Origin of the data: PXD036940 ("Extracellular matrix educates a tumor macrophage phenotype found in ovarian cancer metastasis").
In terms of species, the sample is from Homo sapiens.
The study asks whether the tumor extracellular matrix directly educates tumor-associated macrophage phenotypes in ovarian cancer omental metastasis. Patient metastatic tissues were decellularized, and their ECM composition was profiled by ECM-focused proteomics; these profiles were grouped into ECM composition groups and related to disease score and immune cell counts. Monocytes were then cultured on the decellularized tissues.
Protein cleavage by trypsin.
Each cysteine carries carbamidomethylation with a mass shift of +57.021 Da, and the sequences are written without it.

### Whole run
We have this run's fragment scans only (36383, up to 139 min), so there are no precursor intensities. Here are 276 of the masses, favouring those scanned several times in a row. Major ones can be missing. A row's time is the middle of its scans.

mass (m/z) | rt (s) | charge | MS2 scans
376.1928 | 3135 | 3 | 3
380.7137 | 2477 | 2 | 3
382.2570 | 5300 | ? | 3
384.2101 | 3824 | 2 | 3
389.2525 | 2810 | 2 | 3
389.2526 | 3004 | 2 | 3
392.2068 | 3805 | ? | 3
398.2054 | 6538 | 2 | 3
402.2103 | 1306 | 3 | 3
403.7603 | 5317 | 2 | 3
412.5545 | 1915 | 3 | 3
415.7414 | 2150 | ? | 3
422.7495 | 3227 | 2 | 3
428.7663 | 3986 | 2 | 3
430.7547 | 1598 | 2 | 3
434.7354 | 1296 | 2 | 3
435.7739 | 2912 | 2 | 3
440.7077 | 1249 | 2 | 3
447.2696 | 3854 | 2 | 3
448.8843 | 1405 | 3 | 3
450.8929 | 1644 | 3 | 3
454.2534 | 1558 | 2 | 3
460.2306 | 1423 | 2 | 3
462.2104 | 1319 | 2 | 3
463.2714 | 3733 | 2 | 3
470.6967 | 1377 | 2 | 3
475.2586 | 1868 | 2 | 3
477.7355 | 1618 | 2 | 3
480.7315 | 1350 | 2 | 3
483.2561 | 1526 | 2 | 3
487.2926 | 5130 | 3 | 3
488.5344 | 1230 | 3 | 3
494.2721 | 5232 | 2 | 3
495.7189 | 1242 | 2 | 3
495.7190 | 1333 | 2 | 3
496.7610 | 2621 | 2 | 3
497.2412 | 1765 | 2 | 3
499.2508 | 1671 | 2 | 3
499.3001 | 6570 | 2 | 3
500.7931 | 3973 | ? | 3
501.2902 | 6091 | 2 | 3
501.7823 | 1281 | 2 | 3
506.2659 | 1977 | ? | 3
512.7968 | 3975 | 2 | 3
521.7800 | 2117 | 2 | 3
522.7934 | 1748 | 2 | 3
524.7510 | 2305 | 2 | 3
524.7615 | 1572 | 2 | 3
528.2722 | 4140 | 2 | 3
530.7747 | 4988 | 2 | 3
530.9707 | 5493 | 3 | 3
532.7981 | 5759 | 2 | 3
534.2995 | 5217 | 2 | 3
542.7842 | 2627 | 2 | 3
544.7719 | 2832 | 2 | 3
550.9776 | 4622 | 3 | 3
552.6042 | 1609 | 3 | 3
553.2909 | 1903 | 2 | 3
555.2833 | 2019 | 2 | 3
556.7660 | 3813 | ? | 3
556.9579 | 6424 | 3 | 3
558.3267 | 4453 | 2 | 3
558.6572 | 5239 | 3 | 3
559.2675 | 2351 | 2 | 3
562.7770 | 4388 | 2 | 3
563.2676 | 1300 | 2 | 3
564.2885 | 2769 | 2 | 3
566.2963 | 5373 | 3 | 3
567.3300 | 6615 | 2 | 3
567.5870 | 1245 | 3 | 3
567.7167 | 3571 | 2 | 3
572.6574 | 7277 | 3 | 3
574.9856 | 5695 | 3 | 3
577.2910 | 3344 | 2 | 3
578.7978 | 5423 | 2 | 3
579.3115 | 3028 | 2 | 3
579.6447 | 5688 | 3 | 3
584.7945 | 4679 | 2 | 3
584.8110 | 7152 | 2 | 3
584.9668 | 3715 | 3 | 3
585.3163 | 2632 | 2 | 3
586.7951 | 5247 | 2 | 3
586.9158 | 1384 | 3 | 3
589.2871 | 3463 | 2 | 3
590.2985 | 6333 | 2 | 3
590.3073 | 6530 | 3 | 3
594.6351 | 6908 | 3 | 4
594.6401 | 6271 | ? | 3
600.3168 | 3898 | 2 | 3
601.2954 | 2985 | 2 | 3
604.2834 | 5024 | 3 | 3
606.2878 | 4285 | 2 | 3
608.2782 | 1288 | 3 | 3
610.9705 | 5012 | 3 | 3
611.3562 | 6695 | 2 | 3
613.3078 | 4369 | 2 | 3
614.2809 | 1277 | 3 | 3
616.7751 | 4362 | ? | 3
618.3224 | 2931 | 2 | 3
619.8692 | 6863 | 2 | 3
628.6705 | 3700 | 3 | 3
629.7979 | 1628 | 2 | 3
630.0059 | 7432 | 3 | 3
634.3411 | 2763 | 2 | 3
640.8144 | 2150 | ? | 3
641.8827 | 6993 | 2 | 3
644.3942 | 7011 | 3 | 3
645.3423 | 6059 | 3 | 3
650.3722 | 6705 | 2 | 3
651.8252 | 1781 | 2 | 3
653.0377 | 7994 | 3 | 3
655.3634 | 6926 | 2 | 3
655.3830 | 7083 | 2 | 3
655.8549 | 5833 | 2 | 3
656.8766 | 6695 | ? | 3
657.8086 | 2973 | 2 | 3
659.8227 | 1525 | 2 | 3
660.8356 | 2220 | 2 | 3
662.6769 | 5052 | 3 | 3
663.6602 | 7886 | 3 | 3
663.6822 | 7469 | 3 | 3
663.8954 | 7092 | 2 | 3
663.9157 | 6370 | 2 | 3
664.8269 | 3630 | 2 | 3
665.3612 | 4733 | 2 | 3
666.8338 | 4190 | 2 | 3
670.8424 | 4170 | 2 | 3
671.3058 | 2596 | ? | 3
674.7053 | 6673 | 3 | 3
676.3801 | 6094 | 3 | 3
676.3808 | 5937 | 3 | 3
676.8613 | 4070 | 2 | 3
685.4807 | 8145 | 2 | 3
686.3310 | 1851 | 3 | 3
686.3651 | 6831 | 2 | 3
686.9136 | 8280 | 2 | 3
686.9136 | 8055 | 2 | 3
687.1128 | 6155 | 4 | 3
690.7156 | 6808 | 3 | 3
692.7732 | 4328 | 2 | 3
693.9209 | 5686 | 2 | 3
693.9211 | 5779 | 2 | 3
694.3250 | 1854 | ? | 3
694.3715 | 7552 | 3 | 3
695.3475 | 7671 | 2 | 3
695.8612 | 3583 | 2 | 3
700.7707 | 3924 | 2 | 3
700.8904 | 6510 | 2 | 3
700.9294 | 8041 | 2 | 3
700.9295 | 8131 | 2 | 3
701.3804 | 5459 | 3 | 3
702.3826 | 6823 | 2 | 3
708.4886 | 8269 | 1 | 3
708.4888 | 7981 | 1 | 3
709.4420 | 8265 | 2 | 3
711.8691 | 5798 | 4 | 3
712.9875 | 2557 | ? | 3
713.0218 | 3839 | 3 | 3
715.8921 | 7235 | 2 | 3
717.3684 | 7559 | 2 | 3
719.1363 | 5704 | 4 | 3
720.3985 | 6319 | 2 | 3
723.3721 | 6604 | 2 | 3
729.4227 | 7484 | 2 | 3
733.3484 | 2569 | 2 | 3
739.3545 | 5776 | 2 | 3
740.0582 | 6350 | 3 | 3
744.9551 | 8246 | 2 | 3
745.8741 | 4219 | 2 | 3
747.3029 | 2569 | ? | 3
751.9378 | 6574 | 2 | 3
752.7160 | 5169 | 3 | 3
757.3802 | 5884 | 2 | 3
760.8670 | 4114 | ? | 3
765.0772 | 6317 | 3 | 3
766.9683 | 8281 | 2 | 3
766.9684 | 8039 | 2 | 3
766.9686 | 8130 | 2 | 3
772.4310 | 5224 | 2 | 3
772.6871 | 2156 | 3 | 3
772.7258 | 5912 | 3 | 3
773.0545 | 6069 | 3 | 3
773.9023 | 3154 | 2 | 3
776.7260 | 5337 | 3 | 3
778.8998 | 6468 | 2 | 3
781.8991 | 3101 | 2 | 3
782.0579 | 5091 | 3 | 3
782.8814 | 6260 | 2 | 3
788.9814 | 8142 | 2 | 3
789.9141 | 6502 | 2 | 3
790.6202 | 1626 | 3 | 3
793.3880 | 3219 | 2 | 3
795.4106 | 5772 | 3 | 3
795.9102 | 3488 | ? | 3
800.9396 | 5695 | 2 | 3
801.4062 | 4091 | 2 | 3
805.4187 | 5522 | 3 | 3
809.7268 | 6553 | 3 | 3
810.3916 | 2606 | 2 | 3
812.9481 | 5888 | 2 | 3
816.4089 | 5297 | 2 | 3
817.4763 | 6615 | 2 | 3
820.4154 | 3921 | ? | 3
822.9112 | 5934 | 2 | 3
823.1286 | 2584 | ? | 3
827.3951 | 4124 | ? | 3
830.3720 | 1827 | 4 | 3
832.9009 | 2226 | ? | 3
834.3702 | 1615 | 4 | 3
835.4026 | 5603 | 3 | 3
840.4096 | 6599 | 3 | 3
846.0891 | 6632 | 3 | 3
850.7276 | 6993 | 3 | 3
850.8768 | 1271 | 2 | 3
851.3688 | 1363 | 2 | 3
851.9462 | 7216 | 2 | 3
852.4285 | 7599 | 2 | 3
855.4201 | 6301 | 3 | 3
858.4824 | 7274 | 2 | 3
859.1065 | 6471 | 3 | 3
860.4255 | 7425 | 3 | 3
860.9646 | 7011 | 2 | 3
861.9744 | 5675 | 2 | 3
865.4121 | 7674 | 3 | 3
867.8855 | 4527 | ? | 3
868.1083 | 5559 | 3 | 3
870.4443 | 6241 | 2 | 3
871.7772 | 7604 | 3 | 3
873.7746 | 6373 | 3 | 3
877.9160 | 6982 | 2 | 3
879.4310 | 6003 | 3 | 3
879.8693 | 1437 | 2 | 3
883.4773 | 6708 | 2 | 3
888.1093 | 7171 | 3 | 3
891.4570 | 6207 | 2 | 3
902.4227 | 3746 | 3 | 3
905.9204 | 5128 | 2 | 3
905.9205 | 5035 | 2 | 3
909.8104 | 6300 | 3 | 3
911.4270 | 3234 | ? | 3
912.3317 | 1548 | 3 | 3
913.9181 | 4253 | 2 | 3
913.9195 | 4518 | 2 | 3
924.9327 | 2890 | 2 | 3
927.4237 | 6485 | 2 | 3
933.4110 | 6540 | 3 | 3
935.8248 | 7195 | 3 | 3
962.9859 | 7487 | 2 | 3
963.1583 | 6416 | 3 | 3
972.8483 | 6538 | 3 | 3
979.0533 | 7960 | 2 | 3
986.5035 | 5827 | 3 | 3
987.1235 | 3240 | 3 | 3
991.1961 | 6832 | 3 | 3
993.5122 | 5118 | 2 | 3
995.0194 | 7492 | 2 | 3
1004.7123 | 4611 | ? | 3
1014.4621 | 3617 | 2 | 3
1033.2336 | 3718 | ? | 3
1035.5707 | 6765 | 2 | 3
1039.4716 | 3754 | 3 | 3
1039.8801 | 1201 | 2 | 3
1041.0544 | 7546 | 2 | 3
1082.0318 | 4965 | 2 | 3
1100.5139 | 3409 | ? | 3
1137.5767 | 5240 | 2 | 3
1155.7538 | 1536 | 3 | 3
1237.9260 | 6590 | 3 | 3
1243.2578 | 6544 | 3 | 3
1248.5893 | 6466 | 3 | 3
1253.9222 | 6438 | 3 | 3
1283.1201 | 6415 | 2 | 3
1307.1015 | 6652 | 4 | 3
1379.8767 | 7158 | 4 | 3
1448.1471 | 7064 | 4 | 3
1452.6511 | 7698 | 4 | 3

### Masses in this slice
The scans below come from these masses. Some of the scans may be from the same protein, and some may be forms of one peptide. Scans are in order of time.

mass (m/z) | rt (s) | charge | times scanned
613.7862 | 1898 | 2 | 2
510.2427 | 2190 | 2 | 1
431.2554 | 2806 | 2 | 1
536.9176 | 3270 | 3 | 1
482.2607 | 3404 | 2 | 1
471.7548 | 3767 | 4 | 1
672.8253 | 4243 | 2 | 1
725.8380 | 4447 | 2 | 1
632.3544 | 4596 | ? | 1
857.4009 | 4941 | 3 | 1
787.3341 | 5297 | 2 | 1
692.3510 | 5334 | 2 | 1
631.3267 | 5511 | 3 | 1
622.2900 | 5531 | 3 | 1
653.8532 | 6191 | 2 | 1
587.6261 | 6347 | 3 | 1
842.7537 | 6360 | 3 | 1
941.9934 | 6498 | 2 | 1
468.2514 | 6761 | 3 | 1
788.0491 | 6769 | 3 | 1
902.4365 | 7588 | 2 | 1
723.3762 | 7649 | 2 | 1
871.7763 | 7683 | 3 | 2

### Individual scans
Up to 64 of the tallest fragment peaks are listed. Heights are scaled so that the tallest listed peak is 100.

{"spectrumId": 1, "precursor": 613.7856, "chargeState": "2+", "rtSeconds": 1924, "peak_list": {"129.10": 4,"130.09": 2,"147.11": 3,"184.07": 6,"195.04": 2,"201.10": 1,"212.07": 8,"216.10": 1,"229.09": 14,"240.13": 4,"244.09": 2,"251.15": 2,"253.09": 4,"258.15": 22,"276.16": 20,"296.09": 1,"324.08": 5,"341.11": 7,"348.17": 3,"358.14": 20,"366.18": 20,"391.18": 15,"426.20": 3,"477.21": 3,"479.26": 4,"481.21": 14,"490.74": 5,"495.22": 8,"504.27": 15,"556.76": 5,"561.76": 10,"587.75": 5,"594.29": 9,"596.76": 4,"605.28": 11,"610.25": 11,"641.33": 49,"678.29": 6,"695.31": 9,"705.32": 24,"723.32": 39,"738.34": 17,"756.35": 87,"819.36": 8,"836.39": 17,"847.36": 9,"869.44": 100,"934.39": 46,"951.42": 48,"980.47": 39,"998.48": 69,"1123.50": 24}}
Identified fragments: y1 147.11 | y2 276.16 | y3 391.18 | y4 504.27 | y5 641.33 | y6 756.35 | y7 869.44 | y8 998.48 | y9(2+) 556.76 | b2 229.09 | b3 358.14 | b7 836.39 | b8 951.42 | y1-H2O 129.10 | y1-NH3 130.09 | y2-H2O 258.15 | y6-H2O 738.34 | y8-H2O 980.47 | y8-H2O(2+) 490.74 | b2-NH3 212.07 | b3-NH3 341.11 | b7-NH3 819.36 | b8-NH3 934.39 | a2 201.10 | parent-NH3(2+) 605.28 | internal NQ[Deamidated]-CO 216.10 | internal NQ[Deamidated] 244.09 | internal HI 251.15 | internal DH 253.09 | internal IDH 366.18 | internal IDHI 479.26 | internal DHID 481.21 | internal Q[Deamidated]IDH 495.22
Peptide call: NNQ[Deamidated]IDHIDEK (prob. 99%)
Source protein: Lumican (LUM, P51884)

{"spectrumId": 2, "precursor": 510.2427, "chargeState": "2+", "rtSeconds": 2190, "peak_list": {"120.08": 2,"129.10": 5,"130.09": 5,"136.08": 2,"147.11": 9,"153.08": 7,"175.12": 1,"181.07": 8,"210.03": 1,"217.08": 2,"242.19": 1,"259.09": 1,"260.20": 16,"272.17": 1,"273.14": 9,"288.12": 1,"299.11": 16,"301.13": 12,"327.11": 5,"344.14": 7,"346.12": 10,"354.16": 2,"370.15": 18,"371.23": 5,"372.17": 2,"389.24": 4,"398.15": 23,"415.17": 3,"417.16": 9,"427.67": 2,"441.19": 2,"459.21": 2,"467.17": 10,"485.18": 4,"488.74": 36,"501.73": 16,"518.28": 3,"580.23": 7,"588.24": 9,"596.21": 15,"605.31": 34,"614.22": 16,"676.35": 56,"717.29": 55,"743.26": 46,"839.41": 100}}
Identified fragments: y1 147.11 | y2 260.20 | y3 389.24 | y4 518.28 | y5 605.31 | y6 676.35 | y7 839.41 | b1 181.07 | b2 344.14 | b3 415.17 | y1-H2O 129.10 | y1-NH3 130.09 | y2-H2O 242.19 | y3-H2O 371.23 | a1 153.08 | parent-NH3(2+) 501.73 | internal SE 217.08 | internal EE 259.09 | internal ASE 288.12 | internal SEE 346.12 | internal ASEE 417.16 | internal SEEI 459.21 | imm. Y 136.08
Peptide call: [Carbamyl]-HYASEEIK (prob. 85%)
Source protein: Spectrin beta chain, non-erythrocytic 1 (SPTBN1, Q01082)

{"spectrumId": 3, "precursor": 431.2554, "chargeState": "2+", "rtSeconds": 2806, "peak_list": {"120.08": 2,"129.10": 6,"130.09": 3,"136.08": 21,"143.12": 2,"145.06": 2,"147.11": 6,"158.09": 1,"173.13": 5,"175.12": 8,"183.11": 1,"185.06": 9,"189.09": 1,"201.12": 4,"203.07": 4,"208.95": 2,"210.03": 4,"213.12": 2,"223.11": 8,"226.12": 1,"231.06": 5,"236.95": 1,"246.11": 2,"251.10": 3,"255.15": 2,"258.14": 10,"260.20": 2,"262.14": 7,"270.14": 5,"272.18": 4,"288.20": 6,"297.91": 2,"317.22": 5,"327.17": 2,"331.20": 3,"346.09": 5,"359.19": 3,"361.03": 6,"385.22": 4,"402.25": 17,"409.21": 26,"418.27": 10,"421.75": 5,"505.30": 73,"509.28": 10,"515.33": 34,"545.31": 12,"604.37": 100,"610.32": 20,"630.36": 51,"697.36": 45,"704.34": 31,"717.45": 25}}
Identified fragments: y1 147.11 | y2 260.20 | y3 317.22 | y4 418.27 | y5 505.30 | y6 604.37 | y7 717.45 | b2 145.06 | b3 258.14 | y1-H2O 129.10 | y1-NH3 130.09 | y4-NH3(2+) 201.12 | internal STG 246.11 | internal STGL 359.19
Peptide call: SGLVSTGLK (prob. 99%)
Source protein: Elongation factor 2 (EEF2, P13639)

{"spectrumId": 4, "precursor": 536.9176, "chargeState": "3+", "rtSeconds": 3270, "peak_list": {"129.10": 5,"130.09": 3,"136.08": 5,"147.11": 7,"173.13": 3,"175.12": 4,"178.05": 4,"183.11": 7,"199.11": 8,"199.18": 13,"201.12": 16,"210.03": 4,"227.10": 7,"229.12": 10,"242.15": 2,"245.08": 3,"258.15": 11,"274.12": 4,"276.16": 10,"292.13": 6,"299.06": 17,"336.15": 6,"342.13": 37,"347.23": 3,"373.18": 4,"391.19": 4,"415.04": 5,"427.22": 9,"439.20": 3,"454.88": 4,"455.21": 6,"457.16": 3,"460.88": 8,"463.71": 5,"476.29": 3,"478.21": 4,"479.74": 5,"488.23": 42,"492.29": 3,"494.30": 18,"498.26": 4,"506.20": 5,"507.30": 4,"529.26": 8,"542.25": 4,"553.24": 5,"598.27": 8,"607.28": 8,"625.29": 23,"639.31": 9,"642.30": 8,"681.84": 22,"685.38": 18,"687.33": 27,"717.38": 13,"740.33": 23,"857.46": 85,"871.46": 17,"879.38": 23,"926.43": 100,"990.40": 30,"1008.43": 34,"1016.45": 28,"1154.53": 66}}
Identified fragments: y1 147.11 | y2 276.16 | y3 391.19 | y4 488.23 | y5 625.29 | y6 740.33 | y8 926.43 | y8(2+) 463.71 | y10 1154.53 | y11(2+) 642.30 | y12(3+) 460.88 | b2 229.12 | b4 455.21 | y1-H2O 129.10 | y1-NH3 130.09 | y2-H2O 258.15 | y5-H2O 607.28 | a2 201.12 | a4 427.22 | internal DPE 342.13 | internal SVDH 439.20 | internal DPED 457.16 | internal PEDIS 542.25
Peptide call: LDPEDISVDHPDEK (prob. 99%)
Source protein: Spectrin beta chain, non-erythrocytic 1 (SPTBN1, Q01082)

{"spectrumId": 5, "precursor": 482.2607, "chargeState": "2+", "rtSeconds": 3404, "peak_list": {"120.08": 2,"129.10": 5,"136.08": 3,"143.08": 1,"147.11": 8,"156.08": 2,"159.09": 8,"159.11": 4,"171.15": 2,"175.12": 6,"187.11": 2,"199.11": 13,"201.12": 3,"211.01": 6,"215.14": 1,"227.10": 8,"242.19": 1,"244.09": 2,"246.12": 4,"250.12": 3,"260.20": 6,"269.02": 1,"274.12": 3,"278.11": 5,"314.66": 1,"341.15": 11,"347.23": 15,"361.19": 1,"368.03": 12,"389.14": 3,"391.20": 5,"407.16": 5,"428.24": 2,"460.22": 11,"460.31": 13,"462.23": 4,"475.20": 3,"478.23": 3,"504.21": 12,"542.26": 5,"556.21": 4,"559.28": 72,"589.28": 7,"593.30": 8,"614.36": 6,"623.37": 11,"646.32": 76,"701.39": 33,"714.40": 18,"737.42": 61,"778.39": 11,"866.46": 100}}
Identified fragments: y1 147.11 | y2 260.20 | y3 347.23 | y4 460.31 | y5 623.37 | y6 737.42 | y7 866.46 | b2 227.10 | b3 341.15 | b4 504.21 | y1-H2O 129.10 | y2-H2O 242.19 | a2 199.11 | internal LS 201.12 | internal EN 244.09 | internal NY-CO 250.12 | internal NY 278.11 | internal ENY-H2O 389.14 | internal NYL 391.20 | internal ENY 407.16 | internal NYLS 478.23 | imm. Y 136.08
Peptide call: PENYLSIK (prob. 99%)
Source protein: Nidogen-2 (NID2, Q14112)

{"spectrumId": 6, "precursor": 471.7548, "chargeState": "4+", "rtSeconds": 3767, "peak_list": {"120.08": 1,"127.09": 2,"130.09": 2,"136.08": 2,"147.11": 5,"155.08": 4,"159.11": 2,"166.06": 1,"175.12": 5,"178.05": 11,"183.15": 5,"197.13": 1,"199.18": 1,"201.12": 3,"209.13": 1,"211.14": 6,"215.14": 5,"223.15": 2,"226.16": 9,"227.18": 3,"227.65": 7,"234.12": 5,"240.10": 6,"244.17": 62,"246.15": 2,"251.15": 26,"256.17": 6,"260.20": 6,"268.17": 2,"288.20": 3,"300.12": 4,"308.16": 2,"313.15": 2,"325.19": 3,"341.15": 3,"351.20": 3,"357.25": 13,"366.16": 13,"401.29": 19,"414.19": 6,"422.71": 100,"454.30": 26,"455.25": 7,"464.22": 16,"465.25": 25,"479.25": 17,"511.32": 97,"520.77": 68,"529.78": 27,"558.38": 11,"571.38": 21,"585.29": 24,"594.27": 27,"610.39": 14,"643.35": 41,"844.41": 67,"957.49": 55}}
Identified fragments: y1 147.11 | y2 244.17 | y3 357.25 | y4 454.30 | y4(2+) 227.65 | y5 511.32 | y5(2+) 256.17 | y6 610.39 | b2 251.15 | b7 844.41 | b7(2+) 422.71 | b8 957.49 | b8(2+) 479.25 | b9(2+) 529.78 | y1-NH3 130.09 | y2-H2O 226.16 | b7-NH3(2+) 414.19 | b9-H2O(2+) 520.77 | b10-H2O(2+) 585.29 | a2 223.15 | internal GP-CO 127.09 | internal GP 155.08 | internal PL-CO 183.15 | internal LT-H2O 197.13 | internal PL 211.14 | internal LT 215.14 | internal GPL 268.17
Peptide call: LHINHNN[Deamidated]LTESVGPLPK (prob. 55%); alternatively LHIN[Deamidated]HNNLTESVGPLPK (prob. 25%); alternatively LHINHN[Deamidated]NLTESVGPLPK (prob. 20%)
Positional isomers that this scan does not fully resolve.
Source protein: Lumican (LUM, P51884)

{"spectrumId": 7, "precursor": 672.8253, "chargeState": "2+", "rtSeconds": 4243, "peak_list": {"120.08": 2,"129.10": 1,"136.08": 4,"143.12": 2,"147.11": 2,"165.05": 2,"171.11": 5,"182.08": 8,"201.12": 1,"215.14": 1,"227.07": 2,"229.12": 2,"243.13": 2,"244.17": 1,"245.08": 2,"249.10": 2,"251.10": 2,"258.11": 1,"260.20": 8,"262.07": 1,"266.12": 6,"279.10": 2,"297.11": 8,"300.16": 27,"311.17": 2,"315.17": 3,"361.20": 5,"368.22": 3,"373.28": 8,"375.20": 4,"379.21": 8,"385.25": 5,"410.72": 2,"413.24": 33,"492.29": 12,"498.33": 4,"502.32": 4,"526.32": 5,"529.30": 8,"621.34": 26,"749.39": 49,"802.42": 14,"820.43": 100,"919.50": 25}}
Identified fragments: y1 182.08 | y2 297.11 | b2 266.12 | b3 379.21 | b4 492.29 | b5 621.34 | b5(2+) 311.17 | b6 749.39 | b6(2+) 375.20 | b7 820.43 | b7(2+) 410.72 | b8 919.50 | y2-H2O 279.10 | b2-NH3 249.10 | b3-H2O 361.20 | b7-H2O 802.42 | internal AV-CO 143.12 | internal AV 171.11 | internal VE-CO 201.12 | internal LE-CO 215.14 | internal ED-H2O 227.07 | internal VE 229.12 | internal LE 243.13 | internal ED 245.08 | internal EQ 258.11 | internal AVE 300.16 | imm. Y 136.08
Peptide call: HQILEQAVEDY (prob. 99%)
Source protein: Spectrin beta chain, non-erythrocytic 1 (SPTBN1, Q01082)

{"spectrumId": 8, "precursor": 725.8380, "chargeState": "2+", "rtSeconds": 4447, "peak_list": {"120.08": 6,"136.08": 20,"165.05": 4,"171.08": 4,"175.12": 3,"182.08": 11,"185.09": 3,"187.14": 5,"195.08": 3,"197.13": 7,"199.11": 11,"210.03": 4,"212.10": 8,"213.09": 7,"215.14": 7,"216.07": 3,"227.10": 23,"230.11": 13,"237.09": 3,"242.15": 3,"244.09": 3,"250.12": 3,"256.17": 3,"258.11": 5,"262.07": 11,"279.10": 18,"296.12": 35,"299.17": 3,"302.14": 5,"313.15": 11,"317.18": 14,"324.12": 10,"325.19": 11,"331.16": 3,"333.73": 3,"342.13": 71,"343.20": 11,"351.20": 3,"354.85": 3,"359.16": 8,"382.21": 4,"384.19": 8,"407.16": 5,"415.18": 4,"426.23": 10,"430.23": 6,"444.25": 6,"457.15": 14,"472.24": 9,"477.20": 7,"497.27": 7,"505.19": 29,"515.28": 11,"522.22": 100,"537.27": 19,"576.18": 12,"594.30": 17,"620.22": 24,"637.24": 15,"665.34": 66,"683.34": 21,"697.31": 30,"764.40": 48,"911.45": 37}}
Identified fragments: y1 182.08 | y2 296.12 | y4 522.22 | b2 215.14 | b3 343.20 | b4 444.25 | b5 515.28 | y2-NH3 279.10 | y3-H2O 407.16 | y4-NH3 505.19 | y5-NH3 620.22 | b2-H2O 197.13 | b3-H2O 325.19 | b4-H2O 426.23 | b5-H2O 497.27 | b7-H2O 683.34 | b9-H2O 911.45 | a2 187.14 | internal DP-CO 185.09 | internal PE-CO 199.11 | internal TQ-H2O 212.10 | internal DP 213.09 | internal PE 227.10 | internal TQ 230.11 | internal EN 244.09 | internal AEG 258.11 | internal TAE 302.14 | internal DPE-H2O 324.12 | internal DPE 342.13 | internal TAEG 359.16 | internal EGLD 415.18 | imm. Y 136.08
Peptide call: ITQTAEGLDPENY (prob. 99%)
Source protein: Nidogen-2 (NID2, Q14112)

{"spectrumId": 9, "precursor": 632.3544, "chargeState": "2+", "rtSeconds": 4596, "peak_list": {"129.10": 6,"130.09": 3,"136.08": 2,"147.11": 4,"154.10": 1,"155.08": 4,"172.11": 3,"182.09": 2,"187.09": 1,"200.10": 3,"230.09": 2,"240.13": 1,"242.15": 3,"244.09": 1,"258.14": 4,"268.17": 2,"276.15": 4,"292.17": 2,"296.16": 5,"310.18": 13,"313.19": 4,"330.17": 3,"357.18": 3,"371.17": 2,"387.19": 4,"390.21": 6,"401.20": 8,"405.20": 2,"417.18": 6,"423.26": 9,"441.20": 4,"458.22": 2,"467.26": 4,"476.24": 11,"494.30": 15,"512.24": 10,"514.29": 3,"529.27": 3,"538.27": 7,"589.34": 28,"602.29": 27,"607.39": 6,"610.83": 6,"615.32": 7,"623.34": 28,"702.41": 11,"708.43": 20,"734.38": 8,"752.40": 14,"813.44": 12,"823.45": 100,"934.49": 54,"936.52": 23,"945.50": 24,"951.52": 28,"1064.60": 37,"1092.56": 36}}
Identified fragments: y1 147.11 | y2 310.18 | y3 423.26 | y4 494.30 | y5 607.39 | y6 708.43 | y8 951.52 | y9 1064.60 | b2 200.10 | b3 313.19 | y1-H2O 129.10 | y1-NH3 130.09 | y2-H2O 292.17 | y8-NH3 934.49 | y8-H2O(2+) 467.26 | b2-H2O 182.09 | b3-NH3 296.16 | b5-H2O 538.27 | b7-H2O 752.40 | b9-H2O 936.52 | a2 172.11 | parent-H2O(2+) 623.34 | internal LQ 242.15 | internal QD 244.09 | internal DTL 330.17 | internal LQD 357.18 | internal DTLA 401.20 | internal LQDT 458.22 | imm. Y 136.08
Peptide call: QALQDTLALYK (prob. 90%)
Source protein: Spectrin beta chain, non-erythrocytic 1 (SPTBN1, Q01082)

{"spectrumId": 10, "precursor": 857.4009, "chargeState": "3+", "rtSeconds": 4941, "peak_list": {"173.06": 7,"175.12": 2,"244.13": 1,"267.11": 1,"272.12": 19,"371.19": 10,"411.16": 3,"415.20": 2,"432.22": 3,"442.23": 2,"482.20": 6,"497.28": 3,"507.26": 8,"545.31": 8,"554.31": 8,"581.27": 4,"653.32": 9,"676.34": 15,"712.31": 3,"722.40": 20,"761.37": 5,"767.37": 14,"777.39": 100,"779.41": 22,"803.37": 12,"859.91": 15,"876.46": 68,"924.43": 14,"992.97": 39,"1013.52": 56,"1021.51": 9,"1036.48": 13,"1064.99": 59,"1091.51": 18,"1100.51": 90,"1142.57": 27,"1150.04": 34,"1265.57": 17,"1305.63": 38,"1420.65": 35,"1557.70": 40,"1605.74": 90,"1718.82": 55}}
Identified fragments: y1 175.12 | y3 432.22 | y4 545.31 | y5 676.34 | y6 777.39 | y7 876.46 | y8 1013.52 | y8(2+) 507.26 | y9 1142.57 | y10 1305.63 | y10(2+) 653.32 | y11 1420.65 | y13 1605.74 | y13(2+) 803.37 | y14 1718.82 | y14(2+) 859.91 | y15(2+) 924.43 | y16(2+) 992.97 | y17(2+) 1036.48 | y18(2+) 1064.99 | y19(2+) 1100.51 | y20(2+) 1150.04 | b1 173.06 | b2 272.12 | b3 371.19 | b4 442.23 | b12 1265.57 | b14 1557.70 | y3-NH3 415.20 | y19-H2O(2+) 1091.51 | a2 244.13 | internal HE 267.11 | internal GSHE 411.16
Peptide call: [Carbamyl]-EVVAGSHELGQDYEHVTMLQER (prob. 90%)
Source protein: Spectrin beta chain, non-erythrocytic 1 (SPTBN1, Q01082)

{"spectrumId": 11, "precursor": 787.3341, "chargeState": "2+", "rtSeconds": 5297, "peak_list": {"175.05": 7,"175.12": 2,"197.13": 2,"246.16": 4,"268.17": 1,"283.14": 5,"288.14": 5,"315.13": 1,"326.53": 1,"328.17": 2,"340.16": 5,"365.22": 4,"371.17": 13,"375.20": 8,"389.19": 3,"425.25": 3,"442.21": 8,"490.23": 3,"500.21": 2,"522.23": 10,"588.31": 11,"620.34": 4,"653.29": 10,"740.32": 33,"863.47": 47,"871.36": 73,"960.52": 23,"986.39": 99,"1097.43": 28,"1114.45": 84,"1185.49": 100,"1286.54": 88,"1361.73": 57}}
Identified fragments: y1 175.12 | y2 246.16 | y3 375.20 | y4 490.23 | y5 653.29 | y6 740.32 | y7 871.36 | y8 986.39 | y9 1114.45 | y10 1185.49 | y11 1286.54 | b1 175.05 | b2 288.14 | b3 389.19 | y9-NH3 1097.43 | b3-H2O 371.17 | b4-H2O 442.21 | internal AQD 315.13
Peptide call: [Carbamyl]-MLTAQDMSYDEAR (prob. 85%)
Source protein: Spectrin beta chain, non-erythrocytic 1 (SPTBN1, Q01082)

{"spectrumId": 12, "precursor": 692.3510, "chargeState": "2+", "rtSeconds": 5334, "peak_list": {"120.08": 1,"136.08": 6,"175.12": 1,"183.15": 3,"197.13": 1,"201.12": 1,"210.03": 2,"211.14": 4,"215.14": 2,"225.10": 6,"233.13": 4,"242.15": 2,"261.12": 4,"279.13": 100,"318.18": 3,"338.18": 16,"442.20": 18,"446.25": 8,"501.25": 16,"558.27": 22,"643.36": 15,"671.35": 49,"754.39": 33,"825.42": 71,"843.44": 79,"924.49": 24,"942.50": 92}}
Identified fragments: y2 279.13 | y3 442.20 | b2 225.10 | b3 338.18 | b4 501.25 | b5 558.27 | b6 671.35 | b8 843.44 | b9 942.50 | y2-H2O 261.12 | b7-H2O 754.39 | b8-H2O 825.42 | b9-H2O 924.49 | a6 643.36 | internal IT-H2O 197.13 | internal IT 215.14 | imm. Y 136.08
Peptide call: SHLYGITAVYPY (prob. 99%)
Source protein: Nidogen-2 (NID2, Q14112)

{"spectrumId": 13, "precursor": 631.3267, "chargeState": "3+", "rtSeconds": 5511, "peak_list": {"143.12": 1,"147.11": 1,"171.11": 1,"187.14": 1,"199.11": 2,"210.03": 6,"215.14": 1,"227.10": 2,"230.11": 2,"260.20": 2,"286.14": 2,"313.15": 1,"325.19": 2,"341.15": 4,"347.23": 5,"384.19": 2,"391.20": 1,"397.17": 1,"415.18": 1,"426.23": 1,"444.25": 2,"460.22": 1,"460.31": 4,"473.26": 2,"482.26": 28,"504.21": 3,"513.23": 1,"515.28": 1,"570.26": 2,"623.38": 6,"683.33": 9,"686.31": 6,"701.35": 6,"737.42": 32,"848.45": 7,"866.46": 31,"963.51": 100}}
Relative to scan 8, the neutral mass is about 441.30 Da heavier. Shared peaks include scan 8's b2, b4 and b5. Moved by the same mass: that scan's y1 to 623.38 (y5 here), y2 to 737.42 (y6 here), y4 to 963.51 (y8 here).
Identified fragments: y1 147.11 | y2 260.20 | y3 347.23 | y4 460.31 | y5 623.38 | y6 737.42 | y7 866.46 | y8 963.51 | y8(2+) 482.26 | b2 215.14 | b4 444.25 | b5 515.28 | b7 701.35 | y7-H2O 848.45 | y8-H2O(2+) 473.26 | b3-H2O 325.19 | b4-H2O 426.23 | b7-H2O 683.33 | a2 187.14 | internal GL-CO 143.12 | internal GL 171.11 | internal PE-CO 199.11 | internal PE 227.10 | internal TQ 230.11 | internal GLD 286.14 | internal PEN 341.15 | internal NYL 391.20 | internal EGLD 415.18 | internal PENY 504.21
Peptide call: ITQTAEGLDPENYLSIK (prob. 99%)
Source protein: Nidogen-2 (NID2, Q14112)

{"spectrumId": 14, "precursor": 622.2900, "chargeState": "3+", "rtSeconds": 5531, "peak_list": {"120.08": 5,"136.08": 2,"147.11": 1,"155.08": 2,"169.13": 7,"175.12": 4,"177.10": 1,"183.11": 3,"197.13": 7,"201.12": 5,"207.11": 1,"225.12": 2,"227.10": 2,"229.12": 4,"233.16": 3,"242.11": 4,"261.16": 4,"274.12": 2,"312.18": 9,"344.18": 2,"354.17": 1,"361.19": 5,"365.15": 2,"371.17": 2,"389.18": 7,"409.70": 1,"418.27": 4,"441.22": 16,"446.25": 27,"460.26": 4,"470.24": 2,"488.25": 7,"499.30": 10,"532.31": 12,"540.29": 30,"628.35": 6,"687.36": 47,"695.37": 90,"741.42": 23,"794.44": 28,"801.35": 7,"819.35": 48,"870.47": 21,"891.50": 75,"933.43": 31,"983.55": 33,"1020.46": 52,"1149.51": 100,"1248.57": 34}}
Identified fragments: y1 175.12 | y2 312.18 | y3 441.22 | y4 540.29 | y5 687.36 | y5(2+) 344.18 | y6(2+) 409.70 | y7 933.43 | y8 1020.46 | y9 1149.51 | y10 1248.57 | b2 229.12 | a2 201.12 | internal PG 155.08 | internal PGS 242.11 | internal PGSF 389.18 | internal PGSFV 488.25 | imm. F 120.08
Peptide call: LDPGSFVESDMFVEHR (prob. 99%)
Source protein: Propionyl-CoA carboxylase beta chain, mitochondrial (PCCB, P05166)

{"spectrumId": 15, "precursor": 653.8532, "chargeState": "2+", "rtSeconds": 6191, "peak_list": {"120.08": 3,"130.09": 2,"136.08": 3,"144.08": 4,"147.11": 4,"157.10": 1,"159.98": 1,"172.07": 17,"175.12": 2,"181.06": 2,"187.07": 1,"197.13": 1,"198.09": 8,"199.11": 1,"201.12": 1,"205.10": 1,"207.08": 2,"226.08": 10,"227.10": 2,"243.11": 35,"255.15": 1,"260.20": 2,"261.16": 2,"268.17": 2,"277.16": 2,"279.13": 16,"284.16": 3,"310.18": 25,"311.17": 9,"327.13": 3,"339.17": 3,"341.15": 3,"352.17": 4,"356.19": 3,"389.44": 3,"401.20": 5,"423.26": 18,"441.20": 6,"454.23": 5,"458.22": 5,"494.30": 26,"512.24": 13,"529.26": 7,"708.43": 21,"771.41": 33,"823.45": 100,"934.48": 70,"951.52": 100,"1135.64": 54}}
Against scan 9, the neutral mass is about 43.00 Da heavier. The peaks in common include scan 9's y1, y2, y3, y4, y6 and y8. Shifted by that mass: scan 9's b3 to 356.19.
Identified fragments: y1 147.11 | y2 310.18 | y3 423.26 | y4 494.30 | y6 708.43 | y7 823.45 | y8 951.52 | y10 1135.64 | b1 172.07 | b2 243.11 | b3 356.19 | y1-NH3 130.09 | y8-NH3 934.48 | b2-NH3 226.08 | b3-NH3 339.17 | a1 144.08 | internal LY 277.16 | internal DTLA 401.20 | imm. Y 136.08
Peptide call: [Carbamyl]-QALQDTLALYK (prob. 85%)
Source protein: Spectrin beta chain, non-erythrocytic 1 (SPTBN1, Q01082)

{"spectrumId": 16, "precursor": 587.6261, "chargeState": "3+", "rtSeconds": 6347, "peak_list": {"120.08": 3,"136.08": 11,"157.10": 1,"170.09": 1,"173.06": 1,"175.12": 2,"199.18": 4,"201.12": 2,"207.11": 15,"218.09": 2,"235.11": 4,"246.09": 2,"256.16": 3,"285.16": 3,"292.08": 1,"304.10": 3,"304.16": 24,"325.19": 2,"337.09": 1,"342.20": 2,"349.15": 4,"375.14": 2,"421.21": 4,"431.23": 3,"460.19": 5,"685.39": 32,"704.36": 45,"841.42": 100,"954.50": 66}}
Identified fragments: y1 175.12 | y2 304.16 | y6 704.36 | y7 841.42 | y7(2+) 421.21 | y8 954.50 | b2 235.11 | b3 349.15 | a2 207.11 | internal NM-CO 218.09 | internal NM 246.09 | internal DII 342.20 | internal NMVD 460.19 | imm. Y 136.08
Peptide call: AYNMVDIIHSVVDER (prob. 99%)
Source protein: Propionyl-CoA carboxylase beta chain, mitochondrial (PCCB, P05166)

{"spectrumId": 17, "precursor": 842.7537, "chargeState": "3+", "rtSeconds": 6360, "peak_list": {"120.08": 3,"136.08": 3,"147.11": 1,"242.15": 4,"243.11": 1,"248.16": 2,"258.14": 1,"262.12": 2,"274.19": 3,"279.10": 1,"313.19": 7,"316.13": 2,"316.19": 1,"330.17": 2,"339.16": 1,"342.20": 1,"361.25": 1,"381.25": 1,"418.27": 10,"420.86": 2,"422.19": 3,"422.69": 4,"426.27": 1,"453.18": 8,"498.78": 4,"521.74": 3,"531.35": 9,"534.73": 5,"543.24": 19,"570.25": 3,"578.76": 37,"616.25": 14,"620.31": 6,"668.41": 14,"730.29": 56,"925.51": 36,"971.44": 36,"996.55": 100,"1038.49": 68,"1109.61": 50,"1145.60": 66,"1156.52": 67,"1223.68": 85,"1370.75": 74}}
Identified fragments: y1 147.11 | y2 248.16 | y3 361.25 | y4 418.27 | y5 531.35 | y6 668.41 | y8 925.51 | y9 996.55 | y9(2+) 498.78 | y11 1223.68 | y12 1370.75 | b3 316.13 | b4 453.18 | b5 616.25 | b6 730.29 | b7(2+) 422.19 | b8 971.44 | b9(2+) 543.24 | b10 1156.52 | b10(2+) 578.76 | b9-NH3(2+) 534.73 | b10-NH3(2+) 570.25 | internal LQ 242.15 | internal QN 243.11 | internal FN 262.12 | imm. F 120.08 | imm. Y 136.08
Peptide call: [Carbamyl]-SNAHYNLQNAFNLAEQHLGLTK (prob. 85%)
Source protein: Spectrin beta chain, non-erythrocytic 1 (SPTBN1, Q01082)

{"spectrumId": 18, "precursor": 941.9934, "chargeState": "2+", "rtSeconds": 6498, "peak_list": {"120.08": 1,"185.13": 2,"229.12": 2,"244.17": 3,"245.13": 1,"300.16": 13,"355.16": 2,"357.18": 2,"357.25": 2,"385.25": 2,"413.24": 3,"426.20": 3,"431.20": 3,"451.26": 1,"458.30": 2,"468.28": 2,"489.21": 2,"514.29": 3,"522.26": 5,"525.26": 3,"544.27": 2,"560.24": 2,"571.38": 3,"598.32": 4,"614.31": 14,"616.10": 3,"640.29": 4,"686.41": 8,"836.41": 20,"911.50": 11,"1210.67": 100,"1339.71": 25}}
Identified fragments: y2 244.17 | y3 357.25 | y4 458.30 | y5 571.38 | y6 686.41 | y11 1210.67 | y12 1339.71 | b2 185.13 | b3 300.16 | b4 413.24 | b5 544.27 | a4 385.25 | internal LD 229.12 | internal LM 245.13 | internal PEQ 355.16 | internal PEQA 426.20 | internal PEQAVD 640.29
Peptide call: ALDLMEPEQAVDLTLPK (prob. 99%)
Source protein: X-ray repair cross-complementing protein 6 (XRCC6, P12956)

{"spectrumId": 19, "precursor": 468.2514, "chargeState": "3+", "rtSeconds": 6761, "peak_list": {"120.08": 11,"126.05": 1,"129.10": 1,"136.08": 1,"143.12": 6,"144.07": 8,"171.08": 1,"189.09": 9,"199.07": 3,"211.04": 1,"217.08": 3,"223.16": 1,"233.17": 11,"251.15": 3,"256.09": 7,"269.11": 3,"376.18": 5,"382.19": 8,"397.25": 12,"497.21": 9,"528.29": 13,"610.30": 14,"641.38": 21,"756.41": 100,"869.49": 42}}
Identified fragments: y3 397.25 | y4 528.29 | y5 641.38 | y6 756.41 | y7 869.49 | b2 217.08 | y1-H2O 129.10 | b2-H2O 199.07 | b3-H2O 256.09 | a2 189.09 | internal HL-CO 223.16 | internal HL 251.15 | internal MH 269.11 | internal FLD 376.18 | internal LMH 382.19 | internal DLMH 497.21 | imm. F 120.08
Peptide call: DTGIFLDLMHLK (prob. 99%)
Source protein: X-ray repair cross-complementing protein 6 (XRCC6, P12956)

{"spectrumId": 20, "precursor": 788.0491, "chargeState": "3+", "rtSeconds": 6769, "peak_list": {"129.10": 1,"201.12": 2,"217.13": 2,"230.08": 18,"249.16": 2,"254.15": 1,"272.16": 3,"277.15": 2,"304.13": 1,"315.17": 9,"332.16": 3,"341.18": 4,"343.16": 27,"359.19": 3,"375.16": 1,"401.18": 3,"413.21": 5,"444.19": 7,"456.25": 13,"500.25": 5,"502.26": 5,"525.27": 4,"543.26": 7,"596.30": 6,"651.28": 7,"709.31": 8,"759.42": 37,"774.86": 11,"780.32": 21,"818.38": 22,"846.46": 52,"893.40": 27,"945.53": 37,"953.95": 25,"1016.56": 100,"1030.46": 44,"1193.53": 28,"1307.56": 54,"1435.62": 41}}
Identified fragments: y5 651.28 | y6 780.32 | y7 893.40 | y8 1030.46 | y9 1193.53 | y10 1307.56 | y11 1435.62 | y12(2+) 774.86 | y13(2+) 818.38 | y16(2+) 953.95 | b2 230.08 | b3 343.16 | b4 456.25 | y1-H2O 129.10 | y3-H2O 359.19 | y11-H2O(2+) 709.31 | b5-H2O 525.27 | b6-H2O 596.30 | a3 315.17 | internal LS 201.12 | internal LSA-H2O 254.15 | internal LSA 272.16 | internal YHLE 543.26
Peptide call: [Carbamyl]-DALLSALSIQNYHLECNETK (prob. 80%)
Source protein: Spectrin beta chain, non-erythrocytic 1 (SPTBN1, Q01082), if the peptide is right

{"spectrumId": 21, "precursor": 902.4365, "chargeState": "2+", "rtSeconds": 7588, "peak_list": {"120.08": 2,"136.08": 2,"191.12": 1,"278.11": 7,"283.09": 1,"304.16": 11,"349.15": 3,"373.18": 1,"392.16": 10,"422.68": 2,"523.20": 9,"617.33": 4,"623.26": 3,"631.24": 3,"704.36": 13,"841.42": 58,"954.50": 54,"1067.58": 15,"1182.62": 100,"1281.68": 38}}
Against scan 16, this peptide measures about 43.00 Da heavier. Shared peaks include scan 16's y2, y6, y7 and y8. Moved by the same mass: that scan's b2 to 278.11, b3 to 392.16.
Identified fragments: y2 304.16 | y5 617.33 | y6 704.36 | y7 841.42 | y8 954.50 | y9 1067.58 | y10 1182.62 | y11 1281.68 | b2 278.11 | b3 392.16 | b4 523.20 | imm. Y 136.08
Peptide call: [Carbamyl]-AYNMVDIIHSVVDER (prob. 70%)
Source protein: Propionyl-CoA carboxylase beta chain, mitochondrial (PCCB, P05166), if the peptide is right

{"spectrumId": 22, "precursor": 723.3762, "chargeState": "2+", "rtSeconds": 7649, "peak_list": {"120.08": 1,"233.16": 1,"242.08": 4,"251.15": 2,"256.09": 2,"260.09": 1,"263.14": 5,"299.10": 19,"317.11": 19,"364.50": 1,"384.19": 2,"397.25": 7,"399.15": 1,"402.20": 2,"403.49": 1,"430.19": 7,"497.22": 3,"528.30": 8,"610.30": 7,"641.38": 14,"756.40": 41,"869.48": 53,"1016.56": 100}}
Against scan 19, the neutral mass is about 43.01 Da heavier. Recurring here: scan 19's y3, y4, y5, y6 and y7. Shifted by that mass: scan 19's b2 to 260.09.
Identified fragments: y3 397.25 | y4 528.30 | y5 641.38 | y6 756.40 | y7 869.48 | y8 1016.56 | b2 260.09 | b3 317.11 | b4 430.19 | b2-H2O 242.08 | b3-H2O 299.10 | a4 402.20 | internal HL 251.15 | imm. F 120.08
Peptide call: [Carbamyl]-DTGIFLDLMHLK (prob. 85%)
Source protein: X-ray repair cross-complementing protein 6 (XRCC6, P12956)

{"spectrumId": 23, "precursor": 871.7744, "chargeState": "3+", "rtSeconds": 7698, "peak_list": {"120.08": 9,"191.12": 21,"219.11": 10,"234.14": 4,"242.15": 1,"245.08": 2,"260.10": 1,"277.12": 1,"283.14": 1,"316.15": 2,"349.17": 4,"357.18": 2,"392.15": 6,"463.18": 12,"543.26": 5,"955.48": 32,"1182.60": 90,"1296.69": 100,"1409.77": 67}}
Identified fragments: y2 234.14 | y3 349.17 | y8 955.48 | y11 1296.69 | y12 1409.77 | b2 219.11 | b5-H2O 543.26 | a2 191.12 | internal LQ 242.15 | internal EN[Deamidated] 245.08 | internal FE 277.12 | internal VTD 316.15 | internal DLQ 357.18 | imm. F 120.08
Peptide call: AFENVTDLQWLILDHNLLEN[Deamidated]SK (prob. 85%)
Source protein: Lumican (LUM, P51884)

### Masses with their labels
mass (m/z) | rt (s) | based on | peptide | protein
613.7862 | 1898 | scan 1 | NNQ[Deamidated]IDHIDEK | LUM
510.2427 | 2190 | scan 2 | [Carbamyl]-HYASEEIK | SPTBN1
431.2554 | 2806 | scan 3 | SGLVSTGLK | EEF2
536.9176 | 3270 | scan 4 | LDPEDISVDHPDEK | SPTBN1
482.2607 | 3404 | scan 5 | PENYLSIK | NID2
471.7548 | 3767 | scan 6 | LHINHNN[Deamidated]LTESVGPLPK (site uncertain) | LUM
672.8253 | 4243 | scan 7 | HQILEQAVEDY | SPTBN1
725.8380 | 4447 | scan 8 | ITQTAEGLDPENY | NID2
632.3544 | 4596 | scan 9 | QALQDTLALYK | SPTBN1
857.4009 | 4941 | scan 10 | [Carbamyl]-EVVAGSHELGQDYEHVTMLQER | SPTBN1
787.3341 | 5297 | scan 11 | [Carbamyl]-MLTAQDMSYDEAR | SPTBN1
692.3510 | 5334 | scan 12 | SHLYGITAVYPY | NID2
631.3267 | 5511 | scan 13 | ITQTAEGLDPENYLSIK | NID2
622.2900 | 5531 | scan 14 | LDPGSFVESDMFVEHR | PCCB
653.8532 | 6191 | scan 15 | [Carbamyl]-QALQDTLALYK | SPTBN1
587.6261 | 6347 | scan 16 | AYNMVDIIHSVVDER | PCCB
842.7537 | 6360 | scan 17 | [Carbamyl]-SNAHYNLQNAFNLAEQHLGLTK | SPTBN1
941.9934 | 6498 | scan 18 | ALDLMEPEQAVDLTLPK | XRCC6
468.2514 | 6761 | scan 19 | DTGIFLDLMHLK | XRCC6
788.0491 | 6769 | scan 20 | [Carbamyl]-DALLSALSIQNYHLECNETK (uncertain) | SPTBN1, if the peptide is right
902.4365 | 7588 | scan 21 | [Carbamyl]-AYNMVDIIHSVVDER (uncertain) | PCCB, if the peptide is right
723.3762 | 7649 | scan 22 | [Carbamyl]-DTGIFLDLMHLK | XRCC6
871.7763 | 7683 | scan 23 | AFENVTDLQWLILDHNLLEN[Deamidated]SK | LUM

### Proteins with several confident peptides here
- Scans 1, 6 and 23: 3 peptides of Lumican (LUM, P51884). These scans cover residues 75-106 and 121-137 of its 338 residues.
- Scans 2, 4, 7, 9, 10, 11, 15 and 17: 7 peptides of Spectrin beta chain, non-erythrocytic 1 (SPTBN1, Q01082). These scans cover residues 228-249, 251-264, 843-853, 1295-1307, 1634-1644, 1718-1739 and 1982-1989 of its 2364 residues. Scan 20 may belong here too.
- Scans 5, 8, 12 and 13: 4 peptides of Nidogen-2 (NID2, Q14112). These scans cover residues 629-645 and 1358-1369 of its 1375 residues.
- Scans 14 and 16: 2 peptides of Propionyl-CoA carboxylase beta chain, mitochondrial (PCCB, P05166). These scans cover residues 74-89 and 313-327 of its 539 residues. Scan 21 may belong here too.
- Scans 18, 19 and 22: 2 peptides of X-ray repair cross-complementing protein 6 (XRCC6, P12956). These scans cover residues 195-206 and 494-510 of its 609 residues.